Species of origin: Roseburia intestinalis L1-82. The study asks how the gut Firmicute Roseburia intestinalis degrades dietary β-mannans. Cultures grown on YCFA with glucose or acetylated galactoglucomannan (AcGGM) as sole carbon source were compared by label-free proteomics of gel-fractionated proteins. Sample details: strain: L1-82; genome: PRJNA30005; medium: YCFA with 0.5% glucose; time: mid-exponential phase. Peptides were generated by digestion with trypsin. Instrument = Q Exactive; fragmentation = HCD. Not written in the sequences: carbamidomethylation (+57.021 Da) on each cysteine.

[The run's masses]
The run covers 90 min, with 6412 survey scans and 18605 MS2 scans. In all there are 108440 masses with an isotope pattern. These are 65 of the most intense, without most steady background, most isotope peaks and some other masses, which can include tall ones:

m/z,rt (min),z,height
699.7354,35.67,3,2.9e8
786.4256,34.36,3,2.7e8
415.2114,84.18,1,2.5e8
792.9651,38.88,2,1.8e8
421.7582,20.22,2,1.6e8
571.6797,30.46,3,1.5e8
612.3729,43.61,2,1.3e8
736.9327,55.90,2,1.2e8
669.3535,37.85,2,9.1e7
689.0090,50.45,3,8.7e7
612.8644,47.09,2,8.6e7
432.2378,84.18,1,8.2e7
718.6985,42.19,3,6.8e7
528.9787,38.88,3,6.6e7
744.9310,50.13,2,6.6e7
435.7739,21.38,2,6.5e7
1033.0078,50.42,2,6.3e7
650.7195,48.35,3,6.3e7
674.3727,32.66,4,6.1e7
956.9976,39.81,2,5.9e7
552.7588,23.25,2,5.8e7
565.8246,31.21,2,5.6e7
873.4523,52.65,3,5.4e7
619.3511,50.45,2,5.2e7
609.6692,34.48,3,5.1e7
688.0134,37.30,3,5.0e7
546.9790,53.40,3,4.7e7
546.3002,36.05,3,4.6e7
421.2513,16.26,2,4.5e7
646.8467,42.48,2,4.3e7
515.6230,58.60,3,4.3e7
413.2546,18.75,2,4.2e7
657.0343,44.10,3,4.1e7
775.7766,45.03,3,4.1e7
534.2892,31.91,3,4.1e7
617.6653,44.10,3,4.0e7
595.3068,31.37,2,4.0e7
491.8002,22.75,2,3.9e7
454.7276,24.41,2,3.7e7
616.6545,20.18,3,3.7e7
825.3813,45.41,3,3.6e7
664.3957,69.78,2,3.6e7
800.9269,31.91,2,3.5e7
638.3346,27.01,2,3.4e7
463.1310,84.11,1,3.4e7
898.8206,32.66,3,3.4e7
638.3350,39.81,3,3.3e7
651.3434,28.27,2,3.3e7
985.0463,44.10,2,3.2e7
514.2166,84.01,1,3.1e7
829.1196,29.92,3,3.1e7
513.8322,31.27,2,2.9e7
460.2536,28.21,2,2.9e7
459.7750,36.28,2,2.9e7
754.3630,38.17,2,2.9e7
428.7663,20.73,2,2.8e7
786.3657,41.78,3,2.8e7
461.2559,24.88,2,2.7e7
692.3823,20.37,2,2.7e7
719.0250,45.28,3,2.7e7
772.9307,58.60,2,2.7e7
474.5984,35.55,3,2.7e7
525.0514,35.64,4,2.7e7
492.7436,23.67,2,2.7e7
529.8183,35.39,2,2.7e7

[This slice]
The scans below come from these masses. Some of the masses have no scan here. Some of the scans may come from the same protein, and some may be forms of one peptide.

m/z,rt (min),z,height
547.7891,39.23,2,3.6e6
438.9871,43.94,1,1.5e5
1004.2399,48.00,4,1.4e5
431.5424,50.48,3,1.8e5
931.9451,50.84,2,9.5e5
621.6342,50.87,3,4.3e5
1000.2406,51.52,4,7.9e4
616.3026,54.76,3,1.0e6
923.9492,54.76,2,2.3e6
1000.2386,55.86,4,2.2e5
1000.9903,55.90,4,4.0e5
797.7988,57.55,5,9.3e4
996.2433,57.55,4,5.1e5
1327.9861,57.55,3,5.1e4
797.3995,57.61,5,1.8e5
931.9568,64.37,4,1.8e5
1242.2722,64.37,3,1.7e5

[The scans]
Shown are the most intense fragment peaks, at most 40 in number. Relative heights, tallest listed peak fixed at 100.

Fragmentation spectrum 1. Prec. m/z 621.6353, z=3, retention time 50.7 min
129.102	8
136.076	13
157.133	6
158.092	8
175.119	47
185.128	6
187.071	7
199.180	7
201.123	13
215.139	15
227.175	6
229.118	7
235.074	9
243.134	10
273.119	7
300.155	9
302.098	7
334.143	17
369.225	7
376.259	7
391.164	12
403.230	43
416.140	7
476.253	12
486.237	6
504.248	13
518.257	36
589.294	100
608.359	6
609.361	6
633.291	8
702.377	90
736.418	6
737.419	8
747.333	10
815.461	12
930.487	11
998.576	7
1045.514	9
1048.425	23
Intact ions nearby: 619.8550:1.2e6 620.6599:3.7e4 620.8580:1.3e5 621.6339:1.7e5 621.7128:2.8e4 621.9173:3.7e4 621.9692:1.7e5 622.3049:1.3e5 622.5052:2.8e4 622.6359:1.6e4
Peaks accounted for:
175.119 → y1
403.230 → y3
518.257 → y4
589.294 → y5
702.377 → y6
815.461 → y7
930.487 → y8
1045.514 → y9
235.074 → b2
334.143 → b3
391.164 → b4
504.248 → b5
633.291 → b6
747.333 → b7
1048.425 → b10
158.092 → y1-NH3
273.119 → y2-NH3
486.237 → b5-H2O
476.253 → a5
157.133 → int IA-CO
185.128 → int IA
187.071 → int AD
199.180 → int II-CO
201.123 → int DI-CO
215.139 → int IE-CO
227.175 → int II
229.118 → int DI
243.134 → int IE
300.155 → int GIE
302.098 → int ADD
416.140 → int NADD
Call: M(+15.99)SVGIENADDIIADLDR (confidence 99%)
From: Cys/Met metabolism PLP-dependent enzyme (mccB, C7GD73)

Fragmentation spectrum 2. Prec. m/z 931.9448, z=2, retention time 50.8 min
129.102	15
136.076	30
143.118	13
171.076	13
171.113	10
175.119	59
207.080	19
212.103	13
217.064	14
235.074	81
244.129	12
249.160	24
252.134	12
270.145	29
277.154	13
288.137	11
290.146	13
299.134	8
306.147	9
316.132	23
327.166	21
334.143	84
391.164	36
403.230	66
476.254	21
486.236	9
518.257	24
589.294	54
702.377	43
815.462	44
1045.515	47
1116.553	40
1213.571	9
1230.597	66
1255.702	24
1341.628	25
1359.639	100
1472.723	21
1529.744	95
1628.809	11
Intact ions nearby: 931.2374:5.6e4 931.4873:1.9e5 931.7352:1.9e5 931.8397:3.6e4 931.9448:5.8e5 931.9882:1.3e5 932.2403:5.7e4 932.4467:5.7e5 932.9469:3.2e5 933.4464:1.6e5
Same neutral mass as scan 1, in a different charge state and at about the same time. Recurring here: scan 1's b4, y1, y3, y4, y5, y6, y7 and y9.
Peaks accounted for:
175.119 → y1
290.146 → y2
403.230 → y3
518.257 → y4
589.294 → y5
702.377 → y6
815.462 → y7
1045.515 → y9
1116.553 → y10
1230.597 → y11
1359.639 → y12
1472.723 → y13
1529.744 → y14
1628.809 → y15
235.074 → b2
334.143 → b3
391.164 → b4
1213.571 → y11-NH3
1341.628 → y12-H2O
171.076 → b2-CH4SO
217.064 → b2-H2O
270.145 → b3-CH4SO
316.132 → b3-H2O
327.166 → b4-CH4SO
486.236 → b5-H2O
207.080 → a2
306.147 → a3
143.118 → int GI-CO
171.113 → int GI
244.129 → int SVG
Call: M(+15.99)SVGIENADDIIADLDR (confidence 99%)
From: Cys/Met metabolism PLP-dependent enzyme (mccB, C7GD73)

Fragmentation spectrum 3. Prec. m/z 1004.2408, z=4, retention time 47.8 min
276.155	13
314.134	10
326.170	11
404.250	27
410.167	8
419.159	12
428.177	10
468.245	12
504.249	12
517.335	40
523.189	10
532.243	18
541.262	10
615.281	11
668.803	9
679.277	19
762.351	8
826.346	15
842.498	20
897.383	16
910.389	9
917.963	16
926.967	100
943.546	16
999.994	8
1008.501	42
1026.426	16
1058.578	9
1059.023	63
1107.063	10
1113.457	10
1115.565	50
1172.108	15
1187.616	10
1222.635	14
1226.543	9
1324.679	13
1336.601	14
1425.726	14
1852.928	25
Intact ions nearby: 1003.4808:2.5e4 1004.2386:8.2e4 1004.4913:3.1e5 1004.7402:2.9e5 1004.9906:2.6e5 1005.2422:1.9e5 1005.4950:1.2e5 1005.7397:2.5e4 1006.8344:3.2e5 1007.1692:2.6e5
Peaks accounted for:
276.155 → y2
404.250 → y3
517.335 → y4
842.498 → y7
943.546 → y8
1058.578 → y9
1187.616 → y10
1324.679 → y11
1425.726 → y12
1852.928 → y16
926.967 → y16²⁺
1008.501 → y17²⁺
1059.023 → y18²⁺
1115.565 → y19²⁺
1172.108 → y20²⁺
1222.635 → y21²⁺
419.159 → b4
532.243 → b5
679.277 → b6
826.346 → b7
897.383 → b8
1026.426 → b9
1113.457 → b10
1226.543 → b11
917.963 → y16-H2O²⁺
468.245 → b5-CH4SO
615.281 → b6-CH4SO
762.351 → b7-CH4SO
504.249 → a5
314.134 → int DTP
326.170 → int PLD
523.189 → int DM(+15.99)IM(+15.99)
Call: GVDM(+15.99)IM(+15.99)FAESLGGTETLITYPTTQTHEDTPLDIKEK (confidence 99%)
From: Cys/Met metabolism PLP-dependent enzyme (mccB, C7GD73)

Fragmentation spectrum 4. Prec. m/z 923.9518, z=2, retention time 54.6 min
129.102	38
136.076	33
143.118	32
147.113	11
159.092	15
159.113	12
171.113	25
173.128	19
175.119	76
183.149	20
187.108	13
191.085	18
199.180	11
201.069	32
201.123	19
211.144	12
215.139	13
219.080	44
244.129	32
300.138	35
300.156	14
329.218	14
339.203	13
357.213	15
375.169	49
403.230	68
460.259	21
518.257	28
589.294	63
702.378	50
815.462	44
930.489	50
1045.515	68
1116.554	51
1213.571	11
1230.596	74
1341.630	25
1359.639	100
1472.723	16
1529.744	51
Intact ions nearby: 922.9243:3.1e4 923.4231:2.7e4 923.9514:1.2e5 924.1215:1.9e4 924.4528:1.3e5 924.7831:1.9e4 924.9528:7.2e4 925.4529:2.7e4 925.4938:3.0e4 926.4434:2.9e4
Relative to scan 2, the neutral mass is about 15.99 Da lighter. Recurring here: scan 2's y6, y7, y9, y10, y11, y12, y13 and y14. Shifted by that mass: scan 2's b4 to 375.169.
Peaks accounted for:
175.119 → y1
403.230 → y3
518.257 → y4
589.294 → y5
702.378 → y6
815.462 → y7
930.489 → y8
1045.515 → y9
1116.554 → y10
1230.596 → y11
1359.639 → y12
1472.723 → y13
1529.744 → y14
219.080 → b2
375.169 → b4
1213.571 → y11-NH3
1341.630 → y12-H2O
201.069 → b2-H2O
300.138 → b3-H2O
191.085 → a2
143.118 → int GI-CO
159.113 → int SV-CO
171.113 → int GI
187.108 → int SV
244.129 → int SVG
300.156 → int GIE
357.213 → int SVGI
Call: MSVGIENADDIIADLDR (confidence 99%)
From: Cys/Met metabolism PLP-dependent enzyme (mccB, C7GD73)

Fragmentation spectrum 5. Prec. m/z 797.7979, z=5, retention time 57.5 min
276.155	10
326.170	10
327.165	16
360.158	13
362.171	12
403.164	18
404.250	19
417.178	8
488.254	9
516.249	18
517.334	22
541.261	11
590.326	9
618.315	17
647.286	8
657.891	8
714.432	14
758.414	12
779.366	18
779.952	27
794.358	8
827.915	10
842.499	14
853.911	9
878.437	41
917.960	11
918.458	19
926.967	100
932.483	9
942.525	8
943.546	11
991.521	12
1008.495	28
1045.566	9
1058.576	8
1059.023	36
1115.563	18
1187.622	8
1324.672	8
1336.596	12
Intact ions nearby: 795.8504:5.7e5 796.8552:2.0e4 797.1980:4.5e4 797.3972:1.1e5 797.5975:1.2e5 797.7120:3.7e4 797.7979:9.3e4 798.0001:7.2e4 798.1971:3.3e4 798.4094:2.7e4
Peaks accounted for:
276.155 → y2
404.250 → y3
517.334 → y4
842.499 → y7
943.546 → y8
1058.576 → y9
1187.622 → y10
1324.672 → y11
827.915 → y14²⁺
878.437 → y15²⁺
926.967 → y16²⁺
618.315 → y16³⁺
1008.495 → y17²⁺
1059.023 → y18²⁺
1115.563 → y19²⁺
403.164 → b4
516.249 → b5
647.286 → b6
794.358 → b7
917.960 → y16-H2O²⁺
918.458 → y16-NH3²⁺
488.254 → a5
326.170 → int PLD
360.158 → int DMI
362.171 → int TYP
Call: GVDMIMFAESLGGTETLITYPTTQTHEDTPLDIKEK as its M+3 isotope (confidence 99%)
From: Cys/Met metabolism PLP-dependent enzyme (mccB, C7GD73)

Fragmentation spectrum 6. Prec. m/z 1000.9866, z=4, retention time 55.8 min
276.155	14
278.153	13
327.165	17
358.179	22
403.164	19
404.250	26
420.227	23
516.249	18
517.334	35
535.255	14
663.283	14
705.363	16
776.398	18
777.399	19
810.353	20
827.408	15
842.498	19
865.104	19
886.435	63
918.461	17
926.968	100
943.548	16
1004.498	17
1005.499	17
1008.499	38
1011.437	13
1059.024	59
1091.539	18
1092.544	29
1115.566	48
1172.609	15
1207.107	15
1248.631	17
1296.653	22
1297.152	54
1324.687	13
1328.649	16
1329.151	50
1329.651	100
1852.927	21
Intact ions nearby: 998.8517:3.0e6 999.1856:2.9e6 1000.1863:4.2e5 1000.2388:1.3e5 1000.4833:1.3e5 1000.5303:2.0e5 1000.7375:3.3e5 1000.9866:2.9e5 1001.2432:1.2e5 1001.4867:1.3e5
Peaks accounted for:
276.155 → y2
404.250 → y3
517.334 → y4
842.498 → y7
943.548 → y8
777.399 → y13²⁺
1852.927 → y16
926.968 → y16²⁺
1008.499 → y17²⁺
1059.024 → y18²⁺
1115.566 → y19²⁺
403.164 → b4
516.249 → b5
663.283 → b6
810.353 → b7
918.461 → y16-NH3²⁺
Call: GVDMIM(+15.99)FAESLGGTETLITYPTTQTHEDTPLDIKEK as its M+3 isotope (confidence 90%)
From: Cys/Met metabolism PLP-dependent enzyme (mccB, C7GD73)

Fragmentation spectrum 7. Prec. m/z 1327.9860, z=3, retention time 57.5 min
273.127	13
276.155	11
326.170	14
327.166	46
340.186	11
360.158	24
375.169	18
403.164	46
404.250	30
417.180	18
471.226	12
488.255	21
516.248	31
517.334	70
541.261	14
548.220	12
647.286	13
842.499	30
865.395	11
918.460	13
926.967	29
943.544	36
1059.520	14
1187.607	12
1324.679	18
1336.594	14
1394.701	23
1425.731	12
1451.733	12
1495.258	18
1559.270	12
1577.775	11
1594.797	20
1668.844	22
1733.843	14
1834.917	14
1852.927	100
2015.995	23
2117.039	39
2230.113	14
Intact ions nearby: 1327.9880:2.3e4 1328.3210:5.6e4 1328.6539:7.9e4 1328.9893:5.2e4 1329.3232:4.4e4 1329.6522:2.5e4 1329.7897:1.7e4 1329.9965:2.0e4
Relative to scan 3, the neutral mass is about 32.00 Da lighter. The peaks in common include scan 3's y4, y7, y8, y10, y11, y12, y16 and y16²⁺. Moved by the same mass: scan 3's b6 to 647.286, b8 to 865.395.
Peaks accounted for:
276.155 → y2
404.250 → y3
517.334 → y4
842.499 → y7
943.544 → y8
1187.607 → y10
1324.679 → y11
1425.731 → y12
1852.927 → y16
926.967 → y16²⁺
2015.995 → y17
2117.039 → y18
2230.113 → y19
1394.701 → y25²⁺
1559.270 → y28²⁺
1594.797 → y29²⁺
1733.843 → y31²⁺
403.164 → b4
516.248 → b5
647.286 → b6
865.395 → b8
1834.917 → y16-H2O
918.460 → y16-NH3²⁺
375.169 → a4
488.255 → a5
326.170 → int PLD
360.158 → int DMI
Call: GVDMIMFAESLGGTETLITYPTTQTHEDTPLDIKEK (confidence 99%)
From: Cys/Met metabolism PLP-dependent enzyme (mccB, C7GD73)

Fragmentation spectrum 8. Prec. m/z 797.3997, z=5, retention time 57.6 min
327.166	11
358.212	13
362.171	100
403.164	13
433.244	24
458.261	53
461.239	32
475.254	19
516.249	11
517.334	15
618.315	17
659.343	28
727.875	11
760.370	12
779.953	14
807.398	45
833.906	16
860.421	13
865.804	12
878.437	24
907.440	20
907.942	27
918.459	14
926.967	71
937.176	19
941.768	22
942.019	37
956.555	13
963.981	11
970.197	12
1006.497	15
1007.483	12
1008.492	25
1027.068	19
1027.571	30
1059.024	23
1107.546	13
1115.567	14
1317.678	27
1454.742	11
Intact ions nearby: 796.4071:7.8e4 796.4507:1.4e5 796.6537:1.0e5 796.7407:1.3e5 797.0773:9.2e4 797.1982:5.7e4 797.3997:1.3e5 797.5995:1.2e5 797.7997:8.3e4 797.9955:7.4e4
Peaks accounted for:
517.334 → y4
878.437 → y15²⁺
926.967 → y16²⁺
618.315 → y16³⁺
1008.492 → y17²⁺
1059.024 → y18²⁺
1115.567 → y19²⁺
403.164 → b4
516.249 → b5
918.459 → y16-NH3²⁺
362.171 → int TYP
475.254 → int ITYP
Call: GVDMIMFAESLGGTETLITYPTTQTHEDTPLDIKEK as its M+1 isotope (confidence 60%); or another sequence or form (confidence 40%)
From: Cys/Met metabolism PLP-dependent enzyme (mccB, C7GD73), if the peptide is right

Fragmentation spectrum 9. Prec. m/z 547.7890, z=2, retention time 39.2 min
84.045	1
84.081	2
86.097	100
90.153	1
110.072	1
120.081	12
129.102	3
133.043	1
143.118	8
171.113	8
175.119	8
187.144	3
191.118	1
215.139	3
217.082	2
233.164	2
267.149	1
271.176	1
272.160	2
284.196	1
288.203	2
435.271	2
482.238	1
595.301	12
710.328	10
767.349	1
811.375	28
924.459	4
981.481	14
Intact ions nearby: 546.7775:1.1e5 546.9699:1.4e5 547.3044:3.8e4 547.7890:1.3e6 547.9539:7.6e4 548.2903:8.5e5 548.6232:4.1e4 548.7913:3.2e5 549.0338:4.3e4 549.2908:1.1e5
Peaks accounted for:
175.119 → y1
288.203 → y2
435.271 → y3
595.301 → y4
710.328 → y5
811.375 → y6
924.459 → y7
981.481 → y8
171.113 → b2
284.196 → b3
271.176 → y2-NH3
482.238 → y8-H2O²⁺
143.118 → a2
187.144 → int IT-CO
215.139 → int IT
217.082 → int TD
272.160 → int GIT
86.097 → immonium L/I
120.081 → immonium F
133.043 → immonium C(cam)
Call: LGITDCFLR (confidence 99%)
From: Cys/Met metabolism PLP-dependent enzyme (mccB, C7GD73)

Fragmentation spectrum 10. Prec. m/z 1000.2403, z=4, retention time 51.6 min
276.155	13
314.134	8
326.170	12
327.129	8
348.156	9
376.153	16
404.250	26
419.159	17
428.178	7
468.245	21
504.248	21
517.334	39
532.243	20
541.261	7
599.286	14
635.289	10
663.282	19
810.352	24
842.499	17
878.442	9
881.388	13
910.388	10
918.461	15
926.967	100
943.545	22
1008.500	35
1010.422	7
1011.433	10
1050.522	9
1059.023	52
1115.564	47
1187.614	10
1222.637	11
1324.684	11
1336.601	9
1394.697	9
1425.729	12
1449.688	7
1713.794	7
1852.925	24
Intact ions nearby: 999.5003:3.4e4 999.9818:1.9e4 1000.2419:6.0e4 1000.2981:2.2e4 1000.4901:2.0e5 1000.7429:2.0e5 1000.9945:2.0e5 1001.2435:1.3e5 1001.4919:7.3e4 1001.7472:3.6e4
Compared with scan 3, the neutral mass is about 16.00 Da lighter. Recurring here: scan 3's y11, y12, y16, y16²⁺, y17²⁺, y18²⁺, y19²⁺ and y21²⁺. Moved by the same mass: scan 3's b6 to 663.282, b7 to 810.352, b8 to 881.388.
Peaks accounted for:
276.155 → y2
404.250 → y3
517.334 → y4
842.499 → y7
943.545 → y8
1187.614 → y10
1324.684 → y11
1425.729 → y12
878.442 → y15²⁺
1852.925 → y16
926.967 → y16²⁺
1008.500 → y17²⁺
1059.023 → y18²⁺
1115.564 → y19²⁺
1222.637 → y21²⁺
1394.697 → y25²⁺
419.159 → b4
532.243 → b5
663.282 → b6
810.352 → b7
881.388 → b8
918.461 → y16-NH3²⁺
468.245 → b5-CH4SO
599.286 → b6-CH4SO
504.248 → a5
635.289 → a6
314.134 → int DTP
326.170 → int PLD
348.156 → int FAE
376.153 → int DM(+15.99)I
Call: GVDM(+15.99)IMFAESLGGTETLITYPTTQTHEDTPLDIKEK (confidence 99%)
From: Cys/Met metabolism PLP-dependent enzyme (mccB, C7GD73)

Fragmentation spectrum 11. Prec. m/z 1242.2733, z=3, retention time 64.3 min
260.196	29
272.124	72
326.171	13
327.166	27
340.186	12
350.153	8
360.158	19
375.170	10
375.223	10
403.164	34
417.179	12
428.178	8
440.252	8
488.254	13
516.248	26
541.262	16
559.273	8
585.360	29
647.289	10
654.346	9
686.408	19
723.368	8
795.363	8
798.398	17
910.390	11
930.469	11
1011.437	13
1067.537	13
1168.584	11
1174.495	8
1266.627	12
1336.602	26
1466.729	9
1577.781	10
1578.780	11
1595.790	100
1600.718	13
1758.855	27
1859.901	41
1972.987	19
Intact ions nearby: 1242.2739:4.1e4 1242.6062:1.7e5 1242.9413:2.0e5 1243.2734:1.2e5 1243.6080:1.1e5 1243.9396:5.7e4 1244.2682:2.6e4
Relative to scan 7, the neutral mass is about 257.14 Da lighter. Shared peaks include scan 7's b4, b5 and b6. Moved by the same mass: scan 7's y4 to 260.196 (y2 here), y7 to 585.360 (y5 here), y8 to 686.408 (y6 here), y10 to 930.469 (y8 here), y11 to 1067.537 (y9 here).
Peaks accounted for:
260.196 → y2
375.223 → y3
585.360 → y5
686.408 → y6
930.469 → y8
1067.537 → y9
1168.584 → y10
1595.790 → y14
798.398 → y14²⁺
1758.855 → y15
1859.901 → y16
1972.987 → y17
272.124 → b3
403.164 → b4
516.248 → b5
647.289 → b6
1577.781 → y14-H2O
375.170 → a4
488.254 → a5
326.171 → int PLD
350.153 → int MFA
360.158 → int DMI
1578.780 → y14-H2O iso1
Call: GVDMIMFAESLGGTETLITYPTTQTHEDTPLDIK (confidence 90%)
From: Cys/Met metabolism PLP-dependent enzyme (mccB, C7GD73)

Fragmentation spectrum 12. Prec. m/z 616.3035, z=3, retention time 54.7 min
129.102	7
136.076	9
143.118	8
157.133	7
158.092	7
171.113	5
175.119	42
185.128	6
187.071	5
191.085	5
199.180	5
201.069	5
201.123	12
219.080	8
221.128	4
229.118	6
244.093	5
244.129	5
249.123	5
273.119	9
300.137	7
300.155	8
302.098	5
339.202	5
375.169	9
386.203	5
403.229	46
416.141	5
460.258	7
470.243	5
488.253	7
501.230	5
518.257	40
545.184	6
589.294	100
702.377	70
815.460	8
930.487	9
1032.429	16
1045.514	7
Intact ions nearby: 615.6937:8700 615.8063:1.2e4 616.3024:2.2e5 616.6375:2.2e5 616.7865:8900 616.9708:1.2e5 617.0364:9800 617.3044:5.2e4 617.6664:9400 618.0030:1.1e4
The same neutral mass as scan 4, in a different charge state and at about the same time. The peaks in common include that scan's y1, y3, y4, y5, y6, y7, y8 and y9.
Peaks accounted for:
175.119 → y1
403.229 → y3
518.257 → y4
589.294 → y5
702.377 → y6
815.460 → y7
930.487 → y8
1045.514 → y9
219.080 → b2
375.169 → b4
488.253 → b5
1032.429 → b10
158.092 → y1-NH3
273.119 → y2-NH3
386.203 → y3-NH3
501.230 → y4-NH3
201.069 → b2-H2O
300.137 → b3-H2O
470.243 → b5-H2O
191.085 → a2
460.258 → a5
143.118 → int GI-CO
157.133 → int IA-CO
171.113 → int GI
185.128 → int IA
187.071 → int AD
201.123 → int DI-CO
229.118 → int DI
244.093 → int EN
244.129 → int SVG
300.155 → int GIE
302.098 → int ADD
416.141 → int NADD
Call: MSVGIENADDIIADLDR (confidence 99%)
From: Cys/Met metabolism PLP-dependent enzyme (mccB, C7GD73)

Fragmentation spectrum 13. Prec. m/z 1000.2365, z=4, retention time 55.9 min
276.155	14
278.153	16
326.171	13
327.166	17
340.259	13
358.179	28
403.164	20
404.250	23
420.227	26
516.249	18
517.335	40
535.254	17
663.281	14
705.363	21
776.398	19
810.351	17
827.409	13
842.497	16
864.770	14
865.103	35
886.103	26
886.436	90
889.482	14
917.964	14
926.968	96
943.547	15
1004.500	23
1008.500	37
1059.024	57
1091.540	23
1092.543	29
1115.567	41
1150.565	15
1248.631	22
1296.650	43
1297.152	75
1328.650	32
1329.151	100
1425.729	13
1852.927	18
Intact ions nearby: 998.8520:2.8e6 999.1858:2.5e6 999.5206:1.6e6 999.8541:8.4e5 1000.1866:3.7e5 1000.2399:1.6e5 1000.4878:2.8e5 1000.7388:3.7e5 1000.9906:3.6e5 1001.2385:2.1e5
Same precursor as scan 10, but 4 min later. A modification may sit on another residue here, which would move the fragments between the two sites. Recurring here: that scan's y7, y8, y12, y16, y16²⁺, y17²⁺, y18²⁺ and y19²⁺.
Peaks accounted for:
276.155 → y2
404.250 → y3
517.335 → y4
842.497 → y7
943.547 → y8
1425.729 → y12
1852.927 → y16
926.968 → y16²⁺
1008.500 → y17²⁺
1059.024 → y18²⁺
1115.567 → y19²⁺
403.164 → b4
516.249 → b5
663.281 → b6
810.351 → b7
917.964 → y16-H2O²⁺
326.171 → int PLD
Call: GVDMIM(+15.99)FAESLGGTETLITYPTTQTHEDTPLDIKEK (confidence 90%)
From: Cys/Met metabolism PLP-dependent enzyme (mccB, C7GD73)

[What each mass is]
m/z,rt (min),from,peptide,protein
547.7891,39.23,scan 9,LGITDCFLR,mccB
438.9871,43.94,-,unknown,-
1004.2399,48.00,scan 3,GVDM(+15.99)IM(+15.99)FAESLGGTETLITYPTTQTHEDTPLDIKEK,mccB
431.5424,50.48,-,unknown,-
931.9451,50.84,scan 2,M(+15.99)SVGIENADDIIADLDR,mccB
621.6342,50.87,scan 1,M(+15.99)SVGIENADDIIADLDR,mccB
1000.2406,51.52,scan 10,GVDM(+15.99)IMFAESLGGTETLITYPTTQTHEDTPLDIKEK,mccB
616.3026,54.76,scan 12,MSVGIENADDIIADLDR,mccB
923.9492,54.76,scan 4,MSVGIENADDIIADLDR,mccB
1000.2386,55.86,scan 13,GVDMIM(+15.99)FAESLGGTETLITYPTTQTHEDTPLDIKEK,mccB
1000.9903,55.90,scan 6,GVDMIM(+15.99)FAESLGGTETLITYPTTQTHEDTPLDIKEK as its M+3 isotope,mccB
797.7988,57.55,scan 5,GVDMIMFAESLGGTETLITYPTTQTHEDTPLDIKEK as its M+3 isotope,mccB
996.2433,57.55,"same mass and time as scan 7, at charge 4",GVDMIMFAESLGGTETLITYPTTQTHEDTPLDIKEK,mccB
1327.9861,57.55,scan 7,GVDMIMFAESLGGTETLITYPTTQTHEDTPLDIKEK,mccB
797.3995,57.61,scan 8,GVDMIMFAESLGGTETLITYPTTQTHEDTPLDIKEK as its M+1 isotope (uncertain),"mccB, if the peptide is right"
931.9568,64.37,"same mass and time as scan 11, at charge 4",GVDMIMFAESLGGTETLITYPTTQTHEDTPLDIK,mccB
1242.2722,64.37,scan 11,GVDMIMFAESLGGTETLITYPTTQTHEDTPLDIK,mccB

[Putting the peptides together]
- Scans 1, 2, 3, 4, 5, 6, 7, 9, 10, 11, 12 and 13: 4 peptides of Cys/Met metabolism PLP-dependent enzyme (mccB, C7GD73). These scans cover residues 329-390 of its 394 residues. Scan 8 may belong here too.